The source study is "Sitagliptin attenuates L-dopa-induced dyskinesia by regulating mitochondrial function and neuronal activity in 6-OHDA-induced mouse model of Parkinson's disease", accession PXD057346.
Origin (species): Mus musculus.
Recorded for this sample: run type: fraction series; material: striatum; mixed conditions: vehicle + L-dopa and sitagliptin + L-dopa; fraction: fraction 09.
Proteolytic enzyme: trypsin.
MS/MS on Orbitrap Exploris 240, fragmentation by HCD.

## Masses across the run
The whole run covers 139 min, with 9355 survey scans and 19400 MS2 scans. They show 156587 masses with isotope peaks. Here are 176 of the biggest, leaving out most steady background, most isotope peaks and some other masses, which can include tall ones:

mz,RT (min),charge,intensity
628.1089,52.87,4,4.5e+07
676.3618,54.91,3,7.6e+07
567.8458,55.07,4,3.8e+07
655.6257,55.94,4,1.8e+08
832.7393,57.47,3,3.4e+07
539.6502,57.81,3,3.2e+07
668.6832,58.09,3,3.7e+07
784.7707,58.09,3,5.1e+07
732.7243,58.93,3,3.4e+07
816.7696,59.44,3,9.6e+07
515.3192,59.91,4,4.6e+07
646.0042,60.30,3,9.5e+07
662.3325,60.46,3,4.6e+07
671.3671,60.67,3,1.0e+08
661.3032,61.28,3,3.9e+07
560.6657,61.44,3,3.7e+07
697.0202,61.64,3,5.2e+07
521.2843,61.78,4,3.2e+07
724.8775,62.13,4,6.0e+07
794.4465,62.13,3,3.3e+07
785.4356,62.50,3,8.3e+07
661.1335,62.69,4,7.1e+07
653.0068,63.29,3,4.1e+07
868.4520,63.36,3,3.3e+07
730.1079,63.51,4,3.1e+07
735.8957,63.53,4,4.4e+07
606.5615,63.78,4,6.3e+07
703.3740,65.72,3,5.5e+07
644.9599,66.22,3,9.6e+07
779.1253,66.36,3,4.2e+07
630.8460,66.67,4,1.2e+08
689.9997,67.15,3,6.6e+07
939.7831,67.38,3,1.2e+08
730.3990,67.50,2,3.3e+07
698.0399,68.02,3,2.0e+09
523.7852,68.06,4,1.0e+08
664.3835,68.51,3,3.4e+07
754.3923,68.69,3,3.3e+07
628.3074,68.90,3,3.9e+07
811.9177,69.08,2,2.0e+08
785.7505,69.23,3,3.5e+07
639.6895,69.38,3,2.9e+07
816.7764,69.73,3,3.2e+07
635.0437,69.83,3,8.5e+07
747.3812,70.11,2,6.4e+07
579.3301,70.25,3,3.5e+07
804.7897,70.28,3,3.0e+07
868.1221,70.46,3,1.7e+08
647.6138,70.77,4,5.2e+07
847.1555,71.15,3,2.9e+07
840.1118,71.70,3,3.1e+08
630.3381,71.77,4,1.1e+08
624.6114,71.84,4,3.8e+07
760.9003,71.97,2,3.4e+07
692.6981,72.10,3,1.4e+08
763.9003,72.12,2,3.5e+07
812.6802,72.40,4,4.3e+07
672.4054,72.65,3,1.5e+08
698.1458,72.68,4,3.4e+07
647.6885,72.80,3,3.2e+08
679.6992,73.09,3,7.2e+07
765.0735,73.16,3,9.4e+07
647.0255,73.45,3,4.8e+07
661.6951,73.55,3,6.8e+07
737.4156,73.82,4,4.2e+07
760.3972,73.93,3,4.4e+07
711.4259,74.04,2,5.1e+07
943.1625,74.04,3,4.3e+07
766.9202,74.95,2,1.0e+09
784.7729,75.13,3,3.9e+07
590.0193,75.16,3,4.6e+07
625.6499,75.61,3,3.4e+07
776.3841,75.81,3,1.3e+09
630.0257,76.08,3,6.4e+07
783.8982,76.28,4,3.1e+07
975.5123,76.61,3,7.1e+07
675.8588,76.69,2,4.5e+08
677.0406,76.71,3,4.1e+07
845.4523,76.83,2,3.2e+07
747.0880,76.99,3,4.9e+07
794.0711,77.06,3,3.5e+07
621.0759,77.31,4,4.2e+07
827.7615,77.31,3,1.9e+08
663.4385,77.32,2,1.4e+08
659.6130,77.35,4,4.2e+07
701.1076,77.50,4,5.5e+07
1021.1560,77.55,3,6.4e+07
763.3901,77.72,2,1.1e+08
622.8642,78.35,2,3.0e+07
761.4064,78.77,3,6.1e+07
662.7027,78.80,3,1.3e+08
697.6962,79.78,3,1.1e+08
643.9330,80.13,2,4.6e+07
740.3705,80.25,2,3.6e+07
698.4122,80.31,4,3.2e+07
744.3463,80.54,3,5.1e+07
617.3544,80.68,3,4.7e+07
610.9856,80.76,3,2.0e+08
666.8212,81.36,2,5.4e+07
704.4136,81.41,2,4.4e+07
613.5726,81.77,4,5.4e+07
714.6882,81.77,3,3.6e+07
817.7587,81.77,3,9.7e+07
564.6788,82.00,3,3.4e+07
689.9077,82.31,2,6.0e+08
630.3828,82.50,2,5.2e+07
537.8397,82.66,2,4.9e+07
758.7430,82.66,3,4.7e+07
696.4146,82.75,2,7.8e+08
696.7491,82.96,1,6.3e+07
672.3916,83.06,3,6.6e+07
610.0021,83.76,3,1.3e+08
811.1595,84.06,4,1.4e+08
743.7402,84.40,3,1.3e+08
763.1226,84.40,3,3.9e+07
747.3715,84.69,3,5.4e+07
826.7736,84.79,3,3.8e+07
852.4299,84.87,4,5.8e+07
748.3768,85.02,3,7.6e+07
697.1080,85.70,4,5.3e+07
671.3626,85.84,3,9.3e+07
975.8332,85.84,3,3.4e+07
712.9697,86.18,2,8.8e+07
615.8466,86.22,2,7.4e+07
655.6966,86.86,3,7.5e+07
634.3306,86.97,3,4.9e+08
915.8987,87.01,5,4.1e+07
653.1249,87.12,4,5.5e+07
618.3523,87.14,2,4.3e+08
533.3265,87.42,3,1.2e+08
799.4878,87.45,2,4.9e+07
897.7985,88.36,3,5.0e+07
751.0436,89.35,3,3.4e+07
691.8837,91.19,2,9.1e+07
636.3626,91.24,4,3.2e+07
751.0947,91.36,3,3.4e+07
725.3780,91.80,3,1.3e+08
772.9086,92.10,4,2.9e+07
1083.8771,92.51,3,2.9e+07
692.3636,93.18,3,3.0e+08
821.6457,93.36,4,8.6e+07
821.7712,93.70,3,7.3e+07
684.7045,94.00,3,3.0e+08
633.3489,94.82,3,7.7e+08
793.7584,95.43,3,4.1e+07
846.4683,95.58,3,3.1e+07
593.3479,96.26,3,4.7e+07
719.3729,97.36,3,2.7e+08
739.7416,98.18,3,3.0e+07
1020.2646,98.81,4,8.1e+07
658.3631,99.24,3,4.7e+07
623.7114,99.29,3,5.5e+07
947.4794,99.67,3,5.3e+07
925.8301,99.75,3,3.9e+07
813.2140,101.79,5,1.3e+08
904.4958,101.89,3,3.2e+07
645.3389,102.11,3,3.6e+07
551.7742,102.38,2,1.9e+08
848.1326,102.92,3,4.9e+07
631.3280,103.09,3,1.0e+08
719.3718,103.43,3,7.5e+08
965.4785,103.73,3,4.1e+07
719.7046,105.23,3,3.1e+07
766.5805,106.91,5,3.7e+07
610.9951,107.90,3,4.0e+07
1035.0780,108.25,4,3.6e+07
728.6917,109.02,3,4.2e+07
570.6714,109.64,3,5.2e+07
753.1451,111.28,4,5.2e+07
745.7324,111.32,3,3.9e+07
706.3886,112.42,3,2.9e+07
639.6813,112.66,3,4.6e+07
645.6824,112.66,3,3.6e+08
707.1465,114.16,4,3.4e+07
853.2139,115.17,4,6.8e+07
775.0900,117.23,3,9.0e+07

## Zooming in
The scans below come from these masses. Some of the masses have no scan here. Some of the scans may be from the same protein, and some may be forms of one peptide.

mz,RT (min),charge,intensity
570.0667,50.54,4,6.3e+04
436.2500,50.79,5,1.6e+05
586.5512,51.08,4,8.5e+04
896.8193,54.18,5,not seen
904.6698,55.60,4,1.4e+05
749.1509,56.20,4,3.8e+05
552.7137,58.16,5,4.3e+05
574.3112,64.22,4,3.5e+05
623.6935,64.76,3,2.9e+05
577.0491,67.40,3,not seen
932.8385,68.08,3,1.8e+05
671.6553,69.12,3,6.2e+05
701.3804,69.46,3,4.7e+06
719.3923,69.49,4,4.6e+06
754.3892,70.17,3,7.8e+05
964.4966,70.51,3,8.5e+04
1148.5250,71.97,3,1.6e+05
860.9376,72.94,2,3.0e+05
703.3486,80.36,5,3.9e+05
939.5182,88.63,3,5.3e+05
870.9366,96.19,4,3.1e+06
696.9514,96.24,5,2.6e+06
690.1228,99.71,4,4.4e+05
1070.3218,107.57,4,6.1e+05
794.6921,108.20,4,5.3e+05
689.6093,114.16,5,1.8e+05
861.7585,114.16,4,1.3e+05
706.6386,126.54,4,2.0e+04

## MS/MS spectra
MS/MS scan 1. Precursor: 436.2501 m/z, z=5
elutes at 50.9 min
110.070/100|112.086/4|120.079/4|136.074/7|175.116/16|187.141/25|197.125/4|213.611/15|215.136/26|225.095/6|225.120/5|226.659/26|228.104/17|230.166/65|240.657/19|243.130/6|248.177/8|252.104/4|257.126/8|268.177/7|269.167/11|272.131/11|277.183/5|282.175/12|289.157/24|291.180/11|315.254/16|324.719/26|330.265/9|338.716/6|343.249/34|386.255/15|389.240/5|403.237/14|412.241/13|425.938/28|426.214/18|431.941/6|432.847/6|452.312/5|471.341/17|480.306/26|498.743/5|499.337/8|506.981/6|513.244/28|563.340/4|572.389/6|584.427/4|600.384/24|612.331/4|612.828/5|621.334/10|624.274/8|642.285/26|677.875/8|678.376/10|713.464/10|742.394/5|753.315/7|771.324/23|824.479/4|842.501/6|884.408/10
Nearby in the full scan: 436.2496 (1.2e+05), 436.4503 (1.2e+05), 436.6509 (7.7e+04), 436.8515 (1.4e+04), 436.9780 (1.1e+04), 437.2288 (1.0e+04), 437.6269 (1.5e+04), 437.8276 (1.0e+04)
Call: (+229.16)-IHTLELK(+229.16)LEESHNR
P(correct): 99%
Could also be: nothing close
Peak identities: 110.070: immonium H | 112.086: immonium R-17 | 175.116: y1 | 187.141: internal-TL-28 | 197.125: internal-TL-18 | 213.611: y3^2+ | 215.136: internal-TL | 225.095: internal-SH | 225.120: internal-LE-18 | 230.166: whole tag | 240.657: b2^2+ | 243.130: internal-LE | 252.104: internal-HN | 257.126: y4^2+ | 272.131: y2-17 | 282.175: b3-18^2+ | 289.157: y2 | 291.180: b3^2+ | 315.254: a1 | 338.716: b4-18^2+ | 343.249: b1 | 403.237: b5-18^2+ | 412.241: b5^2+ | 426.214: y3 | 431.941: b7^3+ | 432.847: precursor-17^5+ | 452.312: a2 | 471.341: internal-LK(+229.16) | 480.306: b2 | 513.244: y4 | 563.340: b3-18 | 584.427: internal-LK(+229.16)L | 600.384: internal-ELK(+229.16) | 612.331: y13^3+ | 621.334: y8^2+ | 624.274: y5-18 | 642.285: y5 | 677.875: y9^2+ | 678.376: y9^2+ isotope | 713.464: internal-LELK(+229.16) | 742.394: y10^2+ | 753.315: y6-18 | 771.324: y6 | 824.479: b10-17^2+ | 884.408: y7

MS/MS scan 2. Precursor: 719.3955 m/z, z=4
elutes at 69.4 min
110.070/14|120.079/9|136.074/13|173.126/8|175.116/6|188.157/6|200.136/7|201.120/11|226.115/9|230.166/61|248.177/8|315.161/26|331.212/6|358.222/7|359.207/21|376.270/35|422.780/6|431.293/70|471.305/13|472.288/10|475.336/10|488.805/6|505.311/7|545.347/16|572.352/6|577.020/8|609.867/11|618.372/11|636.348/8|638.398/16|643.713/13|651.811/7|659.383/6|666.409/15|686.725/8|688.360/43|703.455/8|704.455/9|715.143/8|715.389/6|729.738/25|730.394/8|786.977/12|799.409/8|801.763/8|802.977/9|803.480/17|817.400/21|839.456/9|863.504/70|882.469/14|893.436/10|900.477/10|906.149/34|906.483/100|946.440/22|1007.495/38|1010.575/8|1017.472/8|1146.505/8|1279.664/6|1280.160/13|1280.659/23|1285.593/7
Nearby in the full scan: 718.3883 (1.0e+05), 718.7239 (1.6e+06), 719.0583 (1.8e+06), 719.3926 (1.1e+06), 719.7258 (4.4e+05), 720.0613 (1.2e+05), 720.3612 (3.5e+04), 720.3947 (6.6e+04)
Call: (+229.16)-ELTDEEAERLQLEIDQK(+229.16)K(+229.16)
P(correct): 99%
Could also be: nothing close
Peak identities: 230.166: whole tag | 331.212: a1 | 359.207: b1 | 376.270: y1 | 422.780: y3-17^2+ | 431.293: y3^2+ | 472.288: b2 | 488.805: y4^2+ | 545.347: y5^2+ | 577.020: y10^3+ | 609.867: y6^2+ | 643.713: y12^3+ | 651.811: b9^2+ | 666.409: y7^2+ | 686.725: y13^3+ | 688.360: b4 | 715.143: precursor-17^4+ | 715.389: precursor-17^4+ isotope | 729.738: y14^3+ | 786.977: y9^2+ | 801.763: y16^3+ | 817.400: b5 | 839.456: y17^3+ | 893.436: b13^2+ | 946.440: b6 | 1007.495: b15^2+ | 1017.472: b7 | 1285.593: b9-17

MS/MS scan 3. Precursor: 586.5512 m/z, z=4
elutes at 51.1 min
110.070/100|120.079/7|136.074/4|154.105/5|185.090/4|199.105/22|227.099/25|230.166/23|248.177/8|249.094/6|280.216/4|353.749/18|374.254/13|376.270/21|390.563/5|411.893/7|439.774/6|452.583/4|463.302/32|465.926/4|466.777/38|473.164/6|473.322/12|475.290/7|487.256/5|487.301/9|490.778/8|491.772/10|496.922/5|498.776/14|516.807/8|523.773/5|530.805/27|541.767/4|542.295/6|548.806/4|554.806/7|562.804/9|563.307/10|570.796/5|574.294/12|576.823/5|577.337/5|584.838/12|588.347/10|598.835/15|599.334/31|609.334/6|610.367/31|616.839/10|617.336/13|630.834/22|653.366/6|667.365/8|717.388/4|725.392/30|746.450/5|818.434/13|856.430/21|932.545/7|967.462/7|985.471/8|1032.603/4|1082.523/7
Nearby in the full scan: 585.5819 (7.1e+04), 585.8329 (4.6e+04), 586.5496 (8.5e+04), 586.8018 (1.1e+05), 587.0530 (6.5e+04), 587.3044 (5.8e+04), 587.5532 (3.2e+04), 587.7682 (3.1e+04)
Call: (+229.16)-K(+229.16)FM(+15.99)DQHPEMDFSK(+229.16)
P(correct): 99%
Could also be: nothing close
Peak identities: 110.070: immonium H | 120.079: immonium F | 230.166: whole tag | 376.270: y1 | 463.302: y2 | 473.164: internal-PEMD | 498.776: b4^2+ | 541.767: y7^2+ | 562.804: b5^2+ | 563.307: b5^2+ isotope | 610.367: y3 | 725.392: y4 | 856.430: y5 | 932.545: b4-64 | 967.462: y6-18 | 985.471: y6 | 1082.523: y7

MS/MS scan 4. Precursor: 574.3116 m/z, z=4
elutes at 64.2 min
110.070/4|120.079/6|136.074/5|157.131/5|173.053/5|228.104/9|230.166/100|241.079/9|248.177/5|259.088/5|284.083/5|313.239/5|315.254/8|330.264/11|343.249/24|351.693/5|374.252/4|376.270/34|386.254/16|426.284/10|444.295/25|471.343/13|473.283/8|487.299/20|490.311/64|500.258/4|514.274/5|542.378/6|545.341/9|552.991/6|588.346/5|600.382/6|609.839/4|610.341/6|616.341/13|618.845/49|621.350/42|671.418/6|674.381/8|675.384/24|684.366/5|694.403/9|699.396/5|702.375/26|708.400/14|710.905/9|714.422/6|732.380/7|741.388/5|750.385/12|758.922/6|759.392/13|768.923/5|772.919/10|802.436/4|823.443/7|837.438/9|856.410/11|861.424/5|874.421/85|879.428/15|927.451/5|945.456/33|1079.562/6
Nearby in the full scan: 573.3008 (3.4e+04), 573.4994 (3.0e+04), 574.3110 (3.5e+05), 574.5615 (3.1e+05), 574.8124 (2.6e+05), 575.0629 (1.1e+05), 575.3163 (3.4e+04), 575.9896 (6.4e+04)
Call: (+229.16)-LTEEGDALK(+229.16)EEMNK(+229.16)
P(correct): 99%
Could also be: nothing close
Peak identities: 173.053: internal-GD | 230.166: whole tag | 241.079: internal-EE-18 | 259.088: internal-EE | 315.254: a1 | 343.249: b1 | 376.270: y1 | 426.284: b2-18 | 444.295: b2 | 471.343: internal-LK(+229.16) | 473.283: y2-17 | 487.299: internal-K(+229.16)E | 490.311: y2 | 542.378: internal-ALK(+229.16) | 545.341: a3 | 600.382: internal-LK(+229.16)E | 609.839: y6-18^2+ | 610.341: y6-18^2+ isotope | 616.341: internal-K(+229.16)EE | 618.845: y6^2+ | 621.350: y3 | 671.418: internal-ALK(+229.16)E | 674.381: a4 | 675.384: y7^2+ | 684.366: b4-18 | 699.396: b9-18^2+ | 702.375: b4 | 708.400: b9^2+ | 710.905: y8^2+ | 732.380: y4-18 | 741.388: b5-18 | 750.385: y4 | 759.392: b5 | 772.919: b10^2+ | 837.438: b11^2+ | 856.410: b6-18 | 861.424: y5-18 | 874.421: b6 | 879.428: y5 | 927.451: b7-18 | 945.456: b7

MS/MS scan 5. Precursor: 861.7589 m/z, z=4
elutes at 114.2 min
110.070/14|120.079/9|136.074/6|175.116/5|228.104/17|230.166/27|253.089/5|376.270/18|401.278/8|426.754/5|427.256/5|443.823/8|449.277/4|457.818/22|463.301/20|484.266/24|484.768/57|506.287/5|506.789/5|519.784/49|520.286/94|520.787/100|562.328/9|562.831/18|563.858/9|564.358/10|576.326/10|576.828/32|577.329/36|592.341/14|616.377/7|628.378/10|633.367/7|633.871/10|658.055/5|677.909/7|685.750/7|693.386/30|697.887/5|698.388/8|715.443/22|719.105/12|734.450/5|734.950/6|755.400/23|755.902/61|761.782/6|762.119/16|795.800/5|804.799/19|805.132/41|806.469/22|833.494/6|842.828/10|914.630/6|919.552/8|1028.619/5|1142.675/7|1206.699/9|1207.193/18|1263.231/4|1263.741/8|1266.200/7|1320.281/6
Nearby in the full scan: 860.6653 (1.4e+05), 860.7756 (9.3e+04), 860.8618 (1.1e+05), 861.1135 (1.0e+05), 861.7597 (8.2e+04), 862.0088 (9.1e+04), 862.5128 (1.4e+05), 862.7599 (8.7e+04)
Call: (+229.16)-LK(+229.16)TLPDEVLTK(+229.16)EVEELILTESK(+229.16)
P(correct): 99%
Could also be: nothing close
Peak identities: 230.166: whole tag | 376.270: y1 | 401.278: b3^2+ | 457.818: b4^2+ | 463.301: y2 | 563.858: b6^2+ | 564.358: b6^2+ isotope | 592.341: y3 | 628.378: b7^2+ | 677.909: b8^2+ | 685.750: b12^3+ | 693.386: y4 | 734.450: b9^2+ | 734.950: b9^2+ isotope | 761.782: b14^3+ | 804.799: b15^3+ | 805.132: b15^3+ isotope | 806.469: y5 | 914.630: b4 | 919.552: y6 | 1206.699: b15^2+ | 1207.193: b15^2+ isotope | 1263.231: b16^2+ | 1263.741: b16^2+ isotope

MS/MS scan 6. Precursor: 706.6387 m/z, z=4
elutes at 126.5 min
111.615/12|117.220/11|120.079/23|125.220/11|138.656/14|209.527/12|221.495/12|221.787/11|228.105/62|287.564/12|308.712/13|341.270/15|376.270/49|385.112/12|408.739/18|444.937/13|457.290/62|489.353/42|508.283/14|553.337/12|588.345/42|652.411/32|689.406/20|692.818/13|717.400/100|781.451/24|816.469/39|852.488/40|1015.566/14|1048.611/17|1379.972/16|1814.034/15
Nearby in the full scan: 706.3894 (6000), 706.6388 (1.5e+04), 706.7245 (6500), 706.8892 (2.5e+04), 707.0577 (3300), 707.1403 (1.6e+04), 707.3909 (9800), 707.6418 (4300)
Call: (+229.16)-GAVPYVQAFDSLLANPVAEYLK(+229.16)
P(correct): 90%
Could also be: nothing close
Peak identities: 120.079: immonium F | 376.270: y1 | 457.290: b3 | 489.353: y2 | 652.411: y3 | 689.406: a5 | 717.400: b5 | 781.451: y4 | 816.469: b6 | 852.488: y5 | 1015.566: b8 | 1048.611: y7

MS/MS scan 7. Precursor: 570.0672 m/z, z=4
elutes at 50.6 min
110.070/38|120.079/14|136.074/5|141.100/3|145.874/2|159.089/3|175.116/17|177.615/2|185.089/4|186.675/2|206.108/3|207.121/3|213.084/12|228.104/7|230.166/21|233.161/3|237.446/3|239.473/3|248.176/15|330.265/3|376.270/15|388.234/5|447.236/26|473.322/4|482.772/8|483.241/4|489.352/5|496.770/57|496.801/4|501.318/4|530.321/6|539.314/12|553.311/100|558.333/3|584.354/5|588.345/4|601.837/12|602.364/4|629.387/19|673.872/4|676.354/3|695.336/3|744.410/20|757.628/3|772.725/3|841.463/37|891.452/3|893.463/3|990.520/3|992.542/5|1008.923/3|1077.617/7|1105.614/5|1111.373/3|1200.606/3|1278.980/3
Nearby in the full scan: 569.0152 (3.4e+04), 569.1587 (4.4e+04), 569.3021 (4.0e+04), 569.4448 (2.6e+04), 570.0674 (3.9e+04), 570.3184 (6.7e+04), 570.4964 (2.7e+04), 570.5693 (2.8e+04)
Call: (+229.16)-HRGPSEVLPPHPDVELLR
P(correct): 99%
Could also be: nothing close
Peak identities: 110.070: immonium H | 175.116: y1 | 185.089: internal-PS | 213.084: internal-PD | 230.166: whole tag | 447.236: b6^2+ | 496.770: b7^2+ | 530.321: y4 | 553.311: b8^2+ | 601.837: b9^2+ | 629.387: y5 | 744.410: y6 | 841.463: y7 | 893.463: b6 | 992.542: b7 | 1077.617: a8 | 1105.614: b8

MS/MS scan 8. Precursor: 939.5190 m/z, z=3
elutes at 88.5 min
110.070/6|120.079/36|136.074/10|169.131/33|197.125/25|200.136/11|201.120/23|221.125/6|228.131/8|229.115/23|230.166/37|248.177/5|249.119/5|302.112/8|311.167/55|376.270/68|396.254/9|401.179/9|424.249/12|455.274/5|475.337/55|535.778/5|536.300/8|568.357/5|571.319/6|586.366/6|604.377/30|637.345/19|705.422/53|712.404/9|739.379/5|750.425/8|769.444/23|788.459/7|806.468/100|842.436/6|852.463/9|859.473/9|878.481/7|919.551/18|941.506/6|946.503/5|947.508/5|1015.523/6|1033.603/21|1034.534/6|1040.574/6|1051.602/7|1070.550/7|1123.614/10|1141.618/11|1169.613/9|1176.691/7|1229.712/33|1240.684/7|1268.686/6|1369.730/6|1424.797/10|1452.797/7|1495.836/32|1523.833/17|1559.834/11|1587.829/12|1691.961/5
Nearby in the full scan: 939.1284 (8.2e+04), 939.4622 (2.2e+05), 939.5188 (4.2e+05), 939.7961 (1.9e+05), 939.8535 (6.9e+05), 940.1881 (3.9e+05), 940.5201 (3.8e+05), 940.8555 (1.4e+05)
Call: VETGILRPGM(+15.99)VVTFAPVNITTEVK(+229.16)
P(correct): 90%
Could also be: VETGILRP(+15.99)GMVVTFAPVNITTEVK(+229.16) (10%)
Positional isomers that this scan does not fully resolve.
Peak identities, assuming the first: 120.079: immonium F | 169.131: internal-PV-28 | 197.125: internal-PV | 200.136: internal-NI-28 | 201.120: a2 | 221.125: internal-TF-28 | 228.131: internal-NI | 229.115: b2 | 230.166: whole tag | 249.119: internal-TF | 302.112: internal-PGM(+15.99) | 311.167: internal-PVN | 376.270: y1 | 401.179: internal-PGM(+15.99)V | 424.249: internal-PVNI | 475.337: y2 | 535.778: b10^2+ | 586.366: y3-18 | 604.377: y3 | 705.422: y4 | 769.444: b7 | 788.459: y5-18 | 806.468: y5 | 919.551: y6 | 947.508: y15^2+ | 1070.550: b10 | 1141.618: a11 | 1169.613: b11 | 1229.712: y9 | 1240.684: a12 | 1268.686: b12 | 1369.730: b13 | 1452.797: b14-64 | 1523.833: b15-64 | 1559.834: a15 | 1587.829: b15

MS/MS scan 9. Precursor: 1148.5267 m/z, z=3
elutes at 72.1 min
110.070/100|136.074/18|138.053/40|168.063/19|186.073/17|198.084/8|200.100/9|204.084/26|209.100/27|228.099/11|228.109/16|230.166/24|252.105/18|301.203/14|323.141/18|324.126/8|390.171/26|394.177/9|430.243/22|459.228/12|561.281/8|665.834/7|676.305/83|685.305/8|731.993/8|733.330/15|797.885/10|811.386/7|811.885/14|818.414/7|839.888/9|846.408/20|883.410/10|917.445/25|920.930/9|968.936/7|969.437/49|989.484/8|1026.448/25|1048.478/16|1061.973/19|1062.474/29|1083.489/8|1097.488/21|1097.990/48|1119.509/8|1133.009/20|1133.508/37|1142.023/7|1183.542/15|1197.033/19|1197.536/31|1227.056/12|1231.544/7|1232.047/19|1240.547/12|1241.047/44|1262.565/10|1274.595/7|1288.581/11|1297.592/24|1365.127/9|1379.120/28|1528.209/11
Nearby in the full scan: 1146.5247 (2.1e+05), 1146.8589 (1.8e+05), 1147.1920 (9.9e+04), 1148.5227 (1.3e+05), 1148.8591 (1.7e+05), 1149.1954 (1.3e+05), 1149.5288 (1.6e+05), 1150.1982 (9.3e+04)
Call: (+229.16)-AEMN(+0.98)GLAAQGRYEGSGDGGAAAQSLYIANHAY
P(correct): 98%
Could also be: nothing close
Peak identities: 110.070: immonium H | 136.074: immonium Y | 200.100: internal-AQ | 209.100: internal-HA | 230.166: whole tag | 252.105: internal-NH | 301.203: b1 | 323.141: internal-ANH | 390.171: y3 | 394.177: internal-ANHA | 430.243: b2 | 561.281: b3 | 676.305: b4 | 733.330: b5 | 811.386: b13^2+ | 818.414: a6 | 839.888: y17^2+ | 846.408: b6 | 883.410: b15^2+ | 917.445: b7 | 969.437: b17^2+ | 1026.448: b19^2+ | 1061.973: b20^2+ | 1062.474: b20^2+ isotope | 1097.488: b21^2+ | 1097.990: b21^2+ isotope | 1133.009: b22^2+ | 1133.508: b22^2+ isotope | 1197.033: b23^2+ | 1197.536: b23^2+ isotope | 1231.544: b24-18^2+ | 1232.047: b24-17^2+ | 1240.547: b24^2+ | 1288.581: b25-17^2+

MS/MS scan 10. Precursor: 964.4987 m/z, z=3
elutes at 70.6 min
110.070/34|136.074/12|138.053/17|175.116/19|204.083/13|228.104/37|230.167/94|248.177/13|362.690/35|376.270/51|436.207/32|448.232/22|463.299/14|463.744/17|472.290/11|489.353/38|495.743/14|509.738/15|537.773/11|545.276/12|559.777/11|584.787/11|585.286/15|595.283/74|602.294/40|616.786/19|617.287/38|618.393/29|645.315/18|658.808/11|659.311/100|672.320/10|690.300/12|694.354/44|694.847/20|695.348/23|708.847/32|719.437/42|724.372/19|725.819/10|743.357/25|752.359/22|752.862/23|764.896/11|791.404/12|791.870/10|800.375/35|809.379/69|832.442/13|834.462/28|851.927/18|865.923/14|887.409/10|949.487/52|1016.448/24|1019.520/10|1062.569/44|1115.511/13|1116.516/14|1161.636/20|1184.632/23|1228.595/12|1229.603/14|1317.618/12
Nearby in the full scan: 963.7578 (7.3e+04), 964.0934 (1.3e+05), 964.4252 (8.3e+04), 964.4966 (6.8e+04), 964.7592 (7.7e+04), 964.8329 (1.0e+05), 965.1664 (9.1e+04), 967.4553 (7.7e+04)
Call: (+229.16)-W(+31.99)RVENQENVSNLVIDDTELK(+229.16)
P(correct): 90%
Could also be: nothing close
Peak identities: 230.167: whole tag | 376.270: y1 | 448.232: b1 | 489.353: y2 | 537.773: b6^2+ | 602.294: b7^2+ | 618.393: y3 | 659.311: b8^2+ | 708.847: b9^2+ | 719.437: y4 | 743.357: b10-18^2+ | 752.359: b10^2+ | 752.862: b10^2+ isotope | 800.375: b11-18^2+ | 809.379: b11^2+ | 832.442: b4 | 834.462: y5 | 865.923: b12^2+ | 949.487: y6 | 1062.569: y7 | 1161.636: y8 | 1317.618: b8

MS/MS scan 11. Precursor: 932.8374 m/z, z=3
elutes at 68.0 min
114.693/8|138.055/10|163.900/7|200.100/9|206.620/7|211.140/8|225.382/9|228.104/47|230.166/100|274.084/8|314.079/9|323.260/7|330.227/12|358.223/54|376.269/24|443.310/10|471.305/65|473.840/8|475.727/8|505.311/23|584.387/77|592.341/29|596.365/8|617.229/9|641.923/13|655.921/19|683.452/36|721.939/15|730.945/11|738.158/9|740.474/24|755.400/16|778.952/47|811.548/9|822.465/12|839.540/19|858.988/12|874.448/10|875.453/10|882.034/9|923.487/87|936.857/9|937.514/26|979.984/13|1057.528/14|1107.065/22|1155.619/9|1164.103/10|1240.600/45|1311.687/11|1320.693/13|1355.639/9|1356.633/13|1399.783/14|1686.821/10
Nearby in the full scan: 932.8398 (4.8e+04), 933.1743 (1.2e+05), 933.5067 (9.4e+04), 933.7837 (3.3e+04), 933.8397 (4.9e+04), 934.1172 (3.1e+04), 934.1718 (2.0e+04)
Call: (+229.16)-QLIVGVNK(+229.16)MDSTEPAYSEK(+229.16)
P(correct): 99%
Could also be: nothing close
Peak identities: 230.166: whole tag | 330.227: a1 | 358.223: b1 | 376.269: y1 | 443.310: a2 | 471.305: b2 | 505.311: y2 | 584.387: b3 | 592.341: y3 | 655.921: b8^2+ | 683.452: b4 | 740.474: b5 | 755.400: y4 | 778.952: b10^2+ | 811.548: a6 | 822.465: b11^2+ | 839.540: b6 | 923.487: y6 | 937.514: b13^2+ | 1057.528: y15^2+ | 1107.065: y16^2+ | 1240.600: y9 | 1355.639: y10 | 1356.633: y10 isotope

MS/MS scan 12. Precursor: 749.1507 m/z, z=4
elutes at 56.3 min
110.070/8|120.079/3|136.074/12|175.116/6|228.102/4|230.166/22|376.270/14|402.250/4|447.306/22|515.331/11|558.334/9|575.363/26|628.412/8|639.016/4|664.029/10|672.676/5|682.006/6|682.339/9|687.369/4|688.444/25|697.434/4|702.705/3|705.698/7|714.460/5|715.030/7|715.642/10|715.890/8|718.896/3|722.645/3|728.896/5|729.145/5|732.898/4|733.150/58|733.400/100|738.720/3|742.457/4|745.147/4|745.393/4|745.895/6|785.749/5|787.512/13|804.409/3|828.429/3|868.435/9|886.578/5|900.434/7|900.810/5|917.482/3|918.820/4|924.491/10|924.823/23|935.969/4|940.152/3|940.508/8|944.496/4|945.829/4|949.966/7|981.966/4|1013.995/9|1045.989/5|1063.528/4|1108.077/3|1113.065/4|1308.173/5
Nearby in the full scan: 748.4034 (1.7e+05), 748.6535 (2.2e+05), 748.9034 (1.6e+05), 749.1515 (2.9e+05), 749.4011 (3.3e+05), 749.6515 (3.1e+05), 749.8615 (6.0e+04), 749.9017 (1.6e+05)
Call: (+229.16)-TALLNM(+15.99)DRENREQYQVVIQAK(+229.16)
P(correct): 99%
Could also be: nothing close
Peak identities: 136.074: immonium Y | 230.166: whole tag | 376.270: y1 | 402.250: b2 | 447.306: y2 | 515.331: b3 | 558.334: y3-17 | 575.363: y3 | 628.412: b4 | 664.029: y14^3+ | 688.444: y4 | 714.460: a5 | 733.150: precursor-64^4+ | 733.400: precursor-64^4+ isotope | 742.457: b5 | 787.512: y5 | 886.578: y6 | 900.434: b13-17^2+ | 917.482: y13^2+ | 981.966: b14-17^2+ | 1045.989: b15-17^2+

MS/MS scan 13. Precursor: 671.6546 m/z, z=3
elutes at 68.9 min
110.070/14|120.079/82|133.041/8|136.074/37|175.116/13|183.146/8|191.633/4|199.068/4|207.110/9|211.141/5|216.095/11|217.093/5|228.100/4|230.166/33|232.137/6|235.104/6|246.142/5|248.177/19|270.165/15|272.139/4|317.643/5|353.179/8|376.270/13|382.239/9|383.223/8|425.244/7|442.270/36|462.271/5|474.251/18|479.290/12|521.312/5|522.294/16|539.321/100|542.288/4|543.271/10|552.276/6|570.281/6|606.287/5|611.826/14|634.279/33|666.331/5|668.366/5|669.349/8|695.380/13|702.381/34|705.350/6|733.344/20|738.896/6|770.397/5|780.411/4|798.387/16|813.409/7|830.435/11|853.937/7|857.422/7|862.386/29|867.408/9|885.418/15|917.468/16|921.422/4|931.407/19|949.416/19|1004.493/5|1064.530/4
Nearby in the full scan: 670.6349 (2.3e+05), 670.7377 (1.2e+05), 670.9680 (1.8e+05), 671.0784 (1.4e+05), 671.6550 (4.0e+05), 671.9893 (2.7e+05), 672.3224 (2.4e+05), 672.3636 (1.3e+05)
Call: (+229.16)-PM(+15.99)C(+57.02)VESFSQYPPLGR
P(correct): 95%
Could also be: nothing close
Peak identities: 120.079: immonium F | 133.041: immonium C(cam) | 136.074: immonium Y | 175.116: y1 | 183.146: internal-PL-28 | 207.110: internal-SF-28 | 211.141: internal-PL | 216.095: internal-SQ | 217.093: internal-SF-18 | 230.166: whole tag | 232.137: y2 | 235.104: internal-SF | 270.165: y5^2+ | 425.244: y4-17 | 442.270: y4 | 474.251: b2 | 522.294: y5-17 | 539.321: y5 | 570.281: b3-64 | 606.287: a3 | 634.279: b3 | 669.349: b4-64 | 702.381: y6 | 705.350: a4 | 733.344: b4 | 798.387: b5-64 | 813.409: y7-17 | 830.435: y7 | 862.386: b5 | 885.418: b6-64 | 917.468: y8 | 921.422: a6 | 931.407: b6-18 | 949.416: b6 | 1064.530: y9

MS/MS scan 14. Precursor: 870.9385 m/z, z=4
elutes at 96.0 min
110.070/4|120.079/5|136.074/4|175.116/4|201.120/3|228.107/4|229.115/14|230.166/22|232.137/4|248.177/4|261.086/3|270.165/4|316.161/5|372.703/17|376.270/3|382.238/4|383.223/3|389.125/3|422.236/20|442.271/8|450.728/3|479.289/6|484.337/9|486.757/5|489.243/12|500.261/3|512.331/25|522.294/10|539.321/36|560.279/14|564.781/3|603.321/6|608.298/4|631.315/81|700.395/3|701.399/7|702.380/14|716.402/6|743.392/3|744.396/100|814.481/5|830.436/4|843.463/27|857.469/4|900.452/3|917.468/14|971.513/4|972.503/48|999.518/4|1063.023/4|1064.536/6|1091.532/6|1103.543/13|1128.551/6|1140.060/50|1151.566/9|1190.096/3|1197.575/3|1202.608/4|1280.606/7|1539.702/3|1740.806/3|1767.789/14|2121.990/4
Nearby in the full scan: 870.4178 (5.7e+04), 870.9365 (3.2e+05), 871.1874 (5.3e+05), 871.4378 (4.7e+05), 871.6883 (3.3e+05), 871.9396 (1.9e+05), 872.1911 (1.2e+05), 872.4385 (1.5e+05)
Compared with scan 13, this peptide measures about 1467.78 Da heavier. Recurring here: scan 13's y2, y4, y5, y5^2+, y6, y7, y8 and y9.
Call: (+229.16)-SGDAAIVEMVPGK(+229.16)PMC(+57.02)VESFSQYPPLGR
P(correct): 99%
Could also be: nothing close
Peak identities: 120.079: immonium F | 136.074: immonium Y | 175.116: y1 | 201.120: internal-VE-28 | 229.115: internal-VE | 230.166: whole tag | 232.137: y2 | 261.086: internal-EM | 270.165: y5^2+ | 389.125: internal-PMC(+57.02) | 442.271: y4 | 450.728: y8-17^2+ | 489.243: b3 | 512.331: internal-PGK(+229.16) | 522.294: y5-17 | 539.321: y5 | 560.279: b4 | 603.321: a5 | 631.315: b5 | 702.380: y6 | 716.402: a6 | 744.396: b6 | 830.436: y7 | 843.463: b7 | 857.469: b13^2+ | 900.452: internal-PGK(+229.16)PMC(+57.02) | 917.468: y8 | 971.513: b15^2+ | 972.503: b8 | 1063.023: y16^2+ | 1064.536: y9 | 1091.532: y17^2+ | 1103.543: b9 | 1140.060: y18^2+ | 1151.566: y10 | 1202.608: b10 | 1280.606: y11 | 1539.702: y13 | 1767.789: y15

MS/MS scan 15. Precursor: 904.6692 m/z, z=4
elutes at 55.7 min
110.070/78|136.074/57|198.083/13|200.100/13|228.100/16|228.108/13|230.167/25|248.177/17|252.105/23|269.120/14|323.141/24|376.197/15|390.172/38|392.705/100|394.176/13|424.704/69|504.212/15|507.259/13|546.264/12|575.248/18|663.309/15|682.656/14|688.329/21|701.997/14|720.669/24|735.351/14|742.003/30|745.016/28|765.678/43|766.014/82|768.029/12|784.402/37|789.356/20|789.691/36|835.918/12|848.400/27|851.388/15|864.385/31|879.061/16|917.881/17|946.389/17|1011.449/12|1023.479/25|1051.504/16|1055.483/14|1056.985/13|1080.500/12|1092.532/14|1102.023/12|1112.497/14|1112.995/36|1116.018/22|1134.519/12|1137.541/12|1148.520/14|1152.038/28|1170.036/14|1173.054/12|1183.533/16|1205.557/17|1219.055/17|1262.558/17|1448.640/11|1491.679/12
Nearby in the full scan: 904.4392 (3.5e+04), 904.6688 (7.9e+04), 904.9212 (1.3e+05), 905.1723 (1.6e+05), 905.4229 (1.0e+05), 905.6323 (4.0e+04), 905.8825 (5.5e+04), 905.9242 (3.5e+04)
Compared with scan 9, the neutral mass is about 172.09 Da heavier. Shared peaks include scan 9's y3. Moved by the same mass, divided by the ion's charge: that scan's b4 to 848.400 (b5 here), b17^2+ to 1055.483 (b18^2+ here), b19^2+ to 1112.497 (b20^2+ here), b21^2+ to 1183.533 (b22^2+ here), b22^2+ to 1219.055 (b23^2+ here).
Call: (+229.16)-RAEM(+15.99)N(+0.98)GLAAQGRYEGSGDGGAAAQSLYIANHAY
P(correct): 90%
Could also be: nothing close
Peak identities: 110.070: immonium H | 136.074: immonium Y | 200.100: internal-GAA | 230.167: whole tag | 323.141: internal-ANH | 390.172: y3 | 394.176: internal-ANHA | 424.704: b5^2+ | 504.212: y4 | 575.248: y5 | 688.329: y6 | 742.003: b20^3+ | 765.678: b21^3+ | 766.014: b21^3+ isotope | 784.402: b5-64 | 789.356: b22^3+ | 789.691: b22^3+ isotope | 848.400: b5 | 851.388: y7 | 1051.504: y9 | 1055.483: b18^2+ | 1112.497: b20^2+ | 1112.995: b20^2+ isotope | 1183.533: b22^2+ | 1219.055: b23^2+

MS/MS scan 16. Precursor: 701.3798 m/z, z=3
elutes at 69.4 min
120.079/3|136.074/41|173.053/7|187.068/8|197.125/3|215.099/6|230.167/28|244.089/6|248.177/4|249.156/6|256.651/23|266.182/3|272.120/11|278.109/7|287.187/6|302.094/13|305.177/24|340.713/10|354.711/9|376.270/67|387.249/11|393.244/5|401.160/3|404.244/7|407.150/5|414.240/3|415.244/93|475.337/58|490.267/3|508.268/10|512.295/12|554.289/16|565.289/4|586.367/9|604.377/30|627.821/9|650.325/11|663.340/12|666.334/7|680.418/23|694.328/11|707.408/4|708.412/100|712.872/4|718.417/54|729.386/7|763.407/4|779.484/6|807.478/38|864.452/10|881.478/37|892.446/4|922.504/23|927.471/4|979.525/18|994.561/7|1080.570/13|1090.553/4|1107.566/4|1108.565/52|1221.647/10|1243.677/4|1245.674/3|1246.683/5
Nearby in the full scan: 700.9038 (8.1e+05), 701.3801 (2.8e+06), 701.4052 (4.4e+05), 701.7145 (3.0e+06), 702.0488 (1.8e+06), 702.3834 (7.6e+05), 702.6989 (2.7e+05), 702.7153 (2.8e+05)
Call: (+229.16)-GQPPVVDGELYNEVK(+229.16)
P(correct): 99%
Could also be: nothing close
Peak identities: 136.074: immonium Y | 173.053: internal-DG | 187.068: internal-GE | 197.125: internal-PV | 215.099: internal-VD | 230.167: whole tag | 244.089: internal-NE | 272.120: internal-VDG | 278.109: internal-YN | 287.187: b1 | 302.094: internal-DGE | 376.270: y1 | 387.249: a2 | 393.244: internal-PPVV | 401.160: internal-VDGE | 407.150: internal-YNE | 415.244: b2 | 475.337: y2 | 508.268: internal-PPVVD | 512.295: b3 | 565.289: internal-PPVVDG | 586.367: y3-18 | 604.377: y3 | 680.418: a5 | 708.412: b5 | 718.417: y4 | 779.484: a6 | 807.478: b6 | 864.452: y5-17 | 881.478: y5 | 922.504: b7 | 979.525: b8 | 994.561: y6 | 1080.570: a9 | 1090.553: b9-18 | 1108.565: b9 | 1221.647: b10

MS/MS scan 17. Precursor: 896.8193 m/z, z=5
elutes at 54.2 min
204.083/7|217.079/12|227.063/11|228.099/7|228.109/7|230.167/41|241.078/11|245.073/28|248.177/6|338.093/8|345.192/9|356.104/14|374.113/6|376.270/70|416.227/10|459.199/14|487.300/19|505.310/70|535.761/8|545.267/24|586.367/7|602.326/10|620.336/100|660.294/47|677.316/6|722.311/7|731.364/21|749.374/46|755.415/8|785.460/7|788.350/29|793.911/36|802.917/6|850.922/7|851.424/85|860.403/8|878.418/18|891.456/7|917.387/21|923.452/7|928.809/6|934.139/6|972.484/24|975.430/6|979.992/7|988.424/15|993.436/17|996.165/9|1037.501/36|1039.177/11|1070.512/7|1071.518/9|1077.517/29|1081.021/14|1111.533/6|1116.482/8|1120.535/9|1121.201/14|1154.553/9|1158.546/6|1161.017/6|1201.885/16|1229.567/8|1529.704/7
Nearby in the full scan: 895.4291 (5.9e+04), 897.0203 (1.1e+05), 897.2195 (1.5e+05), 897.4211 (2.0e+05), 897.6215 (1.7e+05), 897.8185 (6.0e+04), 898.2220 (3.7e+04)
Call: (+229.16)-DAEDQEAQLK(+229.16)NGSLDSPGK(+229.16)QDAEDEEDEEDEK(+229.16)
P(correct): 99%
Could also be: nothing close
Peak identities: 217.079: internal-ED-28 | 227.063: internal-ED-18 | 230.167: whole tag | 245.073: internal-ED | 345.192: b1 | 356.104: internal-EDE-18 | 374.113: internal-EDE | 376.270: y1 | 416.227: b2 | 487.300: y2-18 | 505.310: y2 | 545.267: b3 | 602.326: y3-18 | 620.336: y3 | 660.294: b4 | 731.364: y4-18 | 749.374: y4 | 755.415: internal-PGK(+229.16)QD | 788.350: b5 | 793.911: b10^2+ | 860.403: y5-18 | 878.418: y5 | 917.387: b6 | 975.430: y6-18 | 988.424: b7 | 993.436: y6 | 1071.518: b16-18^2+ | 1116.482: b8 | 1120.535: b17-17^2+ | 1161.017: y16^2+ | 1229.567: b9

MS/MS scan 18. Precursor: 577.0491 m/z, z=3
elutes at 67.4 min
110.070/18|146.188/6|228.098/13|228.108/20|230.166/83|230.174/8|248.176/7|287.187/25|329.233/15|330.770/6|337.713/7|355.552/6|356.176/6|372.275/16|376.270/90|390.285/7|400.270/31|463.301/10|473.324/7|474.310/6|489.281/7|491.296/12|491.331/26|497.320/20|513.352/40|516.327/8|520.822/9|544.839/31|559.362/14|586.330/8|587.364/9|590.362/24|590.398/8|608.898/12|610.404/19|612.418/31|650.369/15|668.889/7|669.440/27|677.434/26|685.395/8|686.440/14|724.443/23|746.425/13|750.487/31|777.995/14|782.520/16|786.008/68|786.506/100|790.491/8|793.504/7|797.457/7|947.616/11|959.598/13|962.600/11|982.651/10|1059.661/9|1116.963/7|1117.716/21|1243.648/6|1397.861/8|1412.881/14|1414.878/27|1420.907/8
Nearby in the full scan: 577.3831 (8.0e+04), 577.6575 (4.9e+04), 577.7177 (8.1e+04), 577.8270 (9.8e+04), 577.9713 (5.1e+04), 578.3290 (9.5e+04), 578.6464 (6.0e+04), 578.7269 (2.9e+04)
Call: (+229.16)-GILVGIK(+229.16)VDK(+229.16)
P(correct): 99%
Could also be: nothing close
Peak identities: 230.166: whole tag | 287.187: b1 | 372.275: a2 | 376.270: y1 | 400.270: b2 | 474.310: y4^2+ | 491.296: y2 | 513.352: b3 | 559.362: y6^2+ | 590.362: y3 | 608.898: y7^2+ | 612.418: b4 | 669.440: b5 | 677.434: b9^2+ | 782.520: b6 | 947.616: y4 | 1117.716: y6

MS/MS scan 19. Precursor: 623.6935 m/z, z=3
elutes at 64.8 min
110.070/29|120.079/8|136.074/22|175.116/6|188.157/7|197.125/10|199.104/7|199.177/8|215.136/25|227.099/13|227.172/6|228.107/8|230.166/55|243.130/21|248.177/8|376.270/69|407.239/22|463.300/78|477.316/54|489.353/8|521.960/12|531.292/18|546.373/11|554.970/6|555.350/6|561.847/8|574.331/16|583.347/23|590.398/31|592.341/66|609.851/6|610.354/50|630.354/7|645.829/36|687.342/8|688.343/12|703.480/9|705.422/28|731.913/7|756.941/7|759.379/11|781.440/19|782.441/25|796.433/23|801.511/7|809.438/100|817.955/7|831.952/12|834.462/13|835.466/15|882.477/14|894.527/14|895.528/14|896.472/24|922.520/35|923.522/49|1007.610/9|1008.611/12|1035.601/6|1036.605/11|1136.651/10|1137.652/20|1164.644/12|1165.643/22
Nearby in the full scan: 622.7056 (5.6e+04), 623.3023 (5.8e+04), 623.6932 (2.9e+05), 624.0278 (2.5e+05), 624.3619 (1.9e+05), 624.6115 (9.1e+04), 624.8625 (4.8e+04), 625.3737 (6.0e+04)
Call: ILRAEPEILELESK(+229.16)
P(correct): 99%
Could also be: nothing close
Peak identities: 199.177: a2 | 227.172: b2 | 230.166: whole tag | 376.270: y1 | 463.300: y2 | 555.350: a5 | 574.331: y3-18 | 583.347: b5 | 592.341: y3 | 705.422: y4 | 781.440: a7 | 809.438: b7 | 834.462: y5 | 894.527: a8 | 895.528: a8 isotope | 922.520: b8 | 1007.610: a9 | 1035.601: b9 | 1136.651: a10 | 1164.644: b10

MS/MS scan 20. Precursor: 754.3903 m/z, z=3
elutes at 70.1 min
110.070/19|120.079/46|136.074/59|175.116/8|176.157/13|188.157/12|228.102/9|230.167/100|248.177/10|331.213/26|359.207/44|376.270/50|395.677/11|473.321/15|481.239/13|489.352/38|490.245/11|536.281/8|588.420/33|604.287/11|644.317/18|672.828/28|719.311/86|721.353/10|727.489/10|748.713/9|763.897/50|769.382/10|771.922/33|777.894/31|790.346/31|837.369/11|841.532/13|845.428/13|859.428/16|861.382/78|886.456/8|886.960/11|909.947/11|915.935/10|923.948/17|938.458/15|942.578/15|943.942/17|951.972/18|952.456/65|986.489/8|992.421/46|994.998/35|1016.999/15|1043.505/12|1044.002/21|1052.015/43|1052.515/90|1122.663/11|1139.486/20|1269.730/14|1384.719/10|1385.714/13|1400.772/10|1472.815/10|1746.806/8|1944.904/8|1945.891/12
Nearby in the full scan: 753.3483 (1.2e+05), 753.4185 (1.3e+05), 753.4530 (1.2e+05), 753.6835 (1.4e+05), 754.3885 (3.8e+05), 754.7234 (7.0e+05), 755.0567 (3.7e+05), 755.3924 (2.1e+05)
Call: (+229.16)-EMNDAAMFYTNRVLK(+229.16)
P(correct): 99%
Could also be: nothing close
Peak identities: 120.079: immonium F | 136.074: immonium Y | 230.167: whole tag | 331.213: a1 | 359.207: b1 | 376.270: y1 | 489.352: y2 | 490.245: b2 | 588.420: y3 | 604.287: b3 | 719.311: b4 | 727.489: y4-17 | 748.713: precursor-17^3+ | 771.922: y11^2+ | 790.346: b5 | 837.369: b12^2+ | 841.532: y5-17 | 861.382: b6 | 886.456: y13^2+ | 886.960: y13^2+ isotope | 942.578: y6-17 | 951.972: y14^2+ | 992.421: b7 | 1122.663: y7 | 1139.486: b8 | 1269.730: y8 | 1400.772: y9

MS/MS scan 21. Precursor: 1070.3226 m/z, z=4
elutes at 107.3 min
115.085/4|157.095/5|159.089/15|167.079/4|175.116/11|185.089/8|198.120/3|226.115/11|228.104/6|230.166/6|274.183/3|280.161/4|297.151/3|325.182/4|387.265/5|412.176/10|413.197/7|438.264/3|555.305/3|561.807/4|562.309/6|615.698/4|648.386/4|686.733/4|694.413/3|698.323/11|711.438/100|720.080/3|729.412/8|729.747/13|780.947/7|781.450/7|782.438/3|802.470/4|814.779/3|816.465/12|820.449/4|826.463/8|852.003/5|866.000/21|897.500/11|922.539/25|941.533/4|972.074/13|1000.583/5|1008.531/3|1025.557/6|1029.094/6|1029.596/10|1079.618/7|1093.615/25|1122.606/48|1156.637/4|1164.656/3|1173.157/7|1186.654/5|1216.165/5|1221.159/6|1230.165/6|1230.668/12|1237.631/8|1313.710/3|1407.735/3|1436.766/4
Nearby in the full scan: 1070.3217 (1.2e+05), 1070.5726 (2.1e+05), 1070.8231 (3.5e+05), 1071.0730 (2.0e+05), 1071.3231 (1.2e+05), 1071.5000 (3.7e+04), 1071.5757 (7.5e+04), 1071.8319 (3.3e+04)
Call: (+229.16)-FLLGRK(+229.16)EEEAVLVGGEWSPSLDGLDPQADPQVLVR
P(correct): 99%
Could also be: nothing close
Peak identities: 157.095: internal-VG | 159.089: immonium W | 167.079: internal-SP-18 | 175.116: y1 | 185.089: internal-SP | 198.120: internal-PQ-28 | 226.115: internal-PQ | 230.166: whole tag | 274.183: y2 | 297.151: internal-PQA | 325.182: internal-PQV | 387.265: y3 | 412.176: internal-DPQA | 413.197: internal-PSLD | 438.264: internal-PQVL | 561.807: y10^2+ | 648.386: b13^3+ | 694.413: y6-17 | 711.438: y6 | 729.412: b16^3+ | 729.747: b16^3+ isotope | 780.947: b9^2+ | 781.450: b9^2+ isotope | 816.465: b10^2+ | 820.449: b18^3+ | 826.463: y7 | 866.000: b11^2+ | 897.500: y8 | 922.539: b12^2+ | 972.074: b13^2+ | 1000.583: b14^2+ | 1008.531: y9-17 | 1025.557: y9 | 1029.094: b15^2+ | 1029.596: b15^2+ isotope | 1093.615: b16^2+ | 1122.606: y10 | 1186.654: b17^2+ | 1221.159: b18-18^2+ | 1230.165: b18^2+ | 1230.668: b18^2+ isotope | 1237.631: y11 | 1407.735: y13

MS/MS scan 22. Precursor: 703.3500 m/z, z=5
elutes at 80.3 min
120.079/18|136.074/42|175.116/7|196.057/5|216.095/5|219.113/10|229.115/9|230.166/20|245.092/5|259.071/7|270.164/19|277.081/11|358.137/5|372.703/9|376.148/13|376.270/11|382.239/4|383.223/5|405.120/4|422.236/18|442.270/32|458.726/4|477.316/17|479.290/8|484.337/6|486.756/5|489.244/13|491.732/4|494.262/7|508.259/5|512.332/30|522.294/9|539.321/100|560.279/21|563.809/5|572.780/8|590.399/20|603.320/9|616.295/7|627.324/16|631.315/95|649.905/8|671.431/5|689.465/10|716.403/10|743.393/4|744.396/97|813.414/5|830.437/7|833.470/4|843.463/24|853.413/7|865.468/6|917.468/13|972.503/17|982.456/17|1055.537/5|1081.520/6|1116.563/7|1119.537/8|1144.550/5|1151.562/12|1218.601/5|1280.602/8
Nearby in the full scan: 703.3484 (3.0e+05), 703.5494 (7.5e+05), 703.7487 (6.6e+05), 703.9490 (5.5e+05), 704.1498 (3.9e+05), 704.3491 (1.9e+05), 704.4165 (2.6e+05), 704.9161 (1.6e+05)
Relative to scan 14, this peptide measures about 31.99 Da heavier. Shared peaks include scan 14's y1, y4, y5, y5^2+, y7, y8, y10 and y11.
Call: (+229.16)-SGDAAIVEM(+15.99)VPGK(+229.16)PM(+15.99)C(+57.02)VESFSQYPPLGR
P(correct): 99%
Could also be: nothing close
Peak identities: 120.079: immonium F | 136.074: immonium Y | 175.116: y1 | 216.095: internal-SQ | 229.115: internal-VE | 230.166: whole tag | 245.092: internal-PM(+15.99) | 259.071: internal-EM(+15.99)-18 | 270.164: y5^2+ | 277.081: internal-EM(+15.99) | 358.137: internal-VEM(+15.99)-18 | 376.148: internal-VEM(+15.99) | 405.120: internal-PM(+15.99)C(+57.02) | 442.270: y4 | 489.244: b3 | 512.332: internal-PGK(+229.16) | 522.294: y5-17 | 539.321: y5 | 560.279: b4 | 603.320: a5 | 631.315: b5 | 716.403: a6 | 744.396: b6 | 813.414: y7-17 | 830.437: y7 | 843.463: b7 | 865.468: b13^2+ | 917.468: y8 | 972.503: b8 | 1055.537: b9-64 | 1119.537: b9 | 1151.562: y10 | 1218.601: b10 | 1280.602: y11

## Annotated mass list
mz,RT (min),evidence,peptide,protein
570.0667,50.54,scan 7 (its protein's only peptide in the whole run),(+229.16)-HRGPSEVLPPHPDVELLR,Pcif1 (rests on one peptide)
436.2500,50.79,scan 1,(+229.16)-IHTLELK(+229.16)LEESHNR,Ccar2
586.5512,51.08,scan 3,(+229.16)-K(+229.16)FM(+15.99)DQHPEMDFSK(+229.16),Nudc
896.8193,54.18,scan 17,(+229.16)-DAEDQEAQLK(+229.16)NGSLDSPGK(+229.16)QDAEDEEDEEDEK(+229.16),Nudc
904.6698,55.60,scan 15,(+229.16)-RAEM(+15.99)N(+0.98)GLAAQGRYEGSGDGGAAAQSLYIANHAY,Aldoc
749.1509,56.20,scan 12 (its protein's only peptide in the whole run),(+229.16)-TALLNM(+15.99)DRENREQYQVVIQAK(+229.16),Cdh6 (rests on one peptide)
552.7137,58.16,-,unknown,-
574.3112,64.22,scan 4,(+229.16)-LTEEGDALK(+229.16)EEMNK(+229.16),Akap12
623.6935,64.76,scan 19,ILRAEPEILELESK(+229.16),Akap12
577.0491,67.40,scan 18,(+229.16)-GILVGIK(+229.16)VDK(+229.16),Aldoc
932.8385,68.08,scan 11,(+229.16)-QLIVGVNK(+229.16)MDSTEPAYSEK(+229.16),Eef1a2
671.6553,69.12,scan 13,(+229.16)-PM(+15.99)C(+57.02)VESFSQYPPLGR,Eef1a2
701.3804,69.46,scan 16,(+229.16)-GQPPVVDGELYNEVK(+229.16),Nudc
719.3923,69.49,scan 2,(+229.16)-ELTDEEAERLQLEIDQK(+229.16)K(+229.16),Nudc
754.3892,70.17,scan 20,(+229.16)-EMNDAAMFYTNRVLK(+229.16),Cap1
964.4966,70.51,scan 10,(+229.16)-W(+31.99)RVENQENVSNLVIDDTELK(+229.16),Cap1
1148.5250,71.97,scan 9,(+229.16)-AEMN(+0.98)GLAAQGRYEGSGDGGAAAQSLYIANHAY,Aldoc
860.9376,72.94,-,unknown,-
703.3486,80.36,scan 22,(+229.16)-SGDAAIVEM(+15.99)VPGK(+229.16)PM(+15.99)C(+57.02)VESFSQYPPLGR,Eef1a2
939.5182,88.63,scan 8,VETGILRPGM(+15.99)VVTFAPVNITTEVK(+229.16) (site uncertain),Eef1a2
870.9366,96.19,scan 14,(+229.16)-SGDAAIVEMVPGK(+229.16)PMC(+57.02)VESFSQYPPLGR,Eef1a2
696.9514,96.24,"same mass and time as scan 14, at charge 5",(+229.16)-SGDAAIVEMVPGK(+229.16)PMC(+57.02)VESFSQYPPLGR,Eef1a2
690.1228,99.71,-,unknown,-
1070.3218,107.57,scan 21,(+229.16)-FLLGRK(+229.16)EEEAVLVGGEWSPSLDGLDPQADPQVLVR,Ccar2
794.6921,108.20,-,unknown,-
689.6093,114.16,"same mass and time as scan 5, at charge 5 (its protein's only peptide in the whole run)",(+229.16)-LK(+229.16)TLPDEVLTK(+229.16)EVEELILTESK(+229.16),Api5 (rests on one peptide)
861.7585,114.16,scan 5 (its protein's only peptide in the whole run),(+229.16)-LK(+229.16)TLPDEVLTK(+229.16)EVEELILTESK(+229.16),Api5 (rests on one peptide)
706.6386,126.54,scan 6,(+229.16)-GAVPYVQAFDSLLANPVAEYLK(+229.16),Cap1

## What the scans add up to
- Scans 1 and 21: 2 peptides of Cell cycle and apoptosis regulator protein 2 (Ccar2, Q8VDP4). These scans cover residues 348-382 and 832-845 of its 922 residues.
- Scans 2, 3, 16 and 17: 4 peptides of Nuclear migration protein nudC (Nudc, O35685). These scans cover residues 106-155, 214-228 and 316-328 of its 332 residues.
- Scans 4 and 19: 2 peptides of A-kinase anchor protein 12 (Akap12, Q9WTQ5). These scans cover residues 1492-1505 and 1653-1666 of its 1684 residues.
- Scans 6, 10 and 20: 3 peptides of Adenylyl cyclase-associated protein 1 (Cap1, P40124). These scans cover residues 38-59, 155-169 and 328-347 of its 474 residues.
- Scans 8, 11, 13, 14 and 22: 4 peptides of Elongation factor 1-alpha 2 (Eef1a2, P62631). These scans cover residues 147-165, 267-290 and 396-423 of its 463 residues.
- Scans 9, 15 and 18: 3 peptides of Fructose-bisphosphate aldolase C (Aldoc, P05063). These scans cover residues 102-111 and 331-363 of its 363 residues.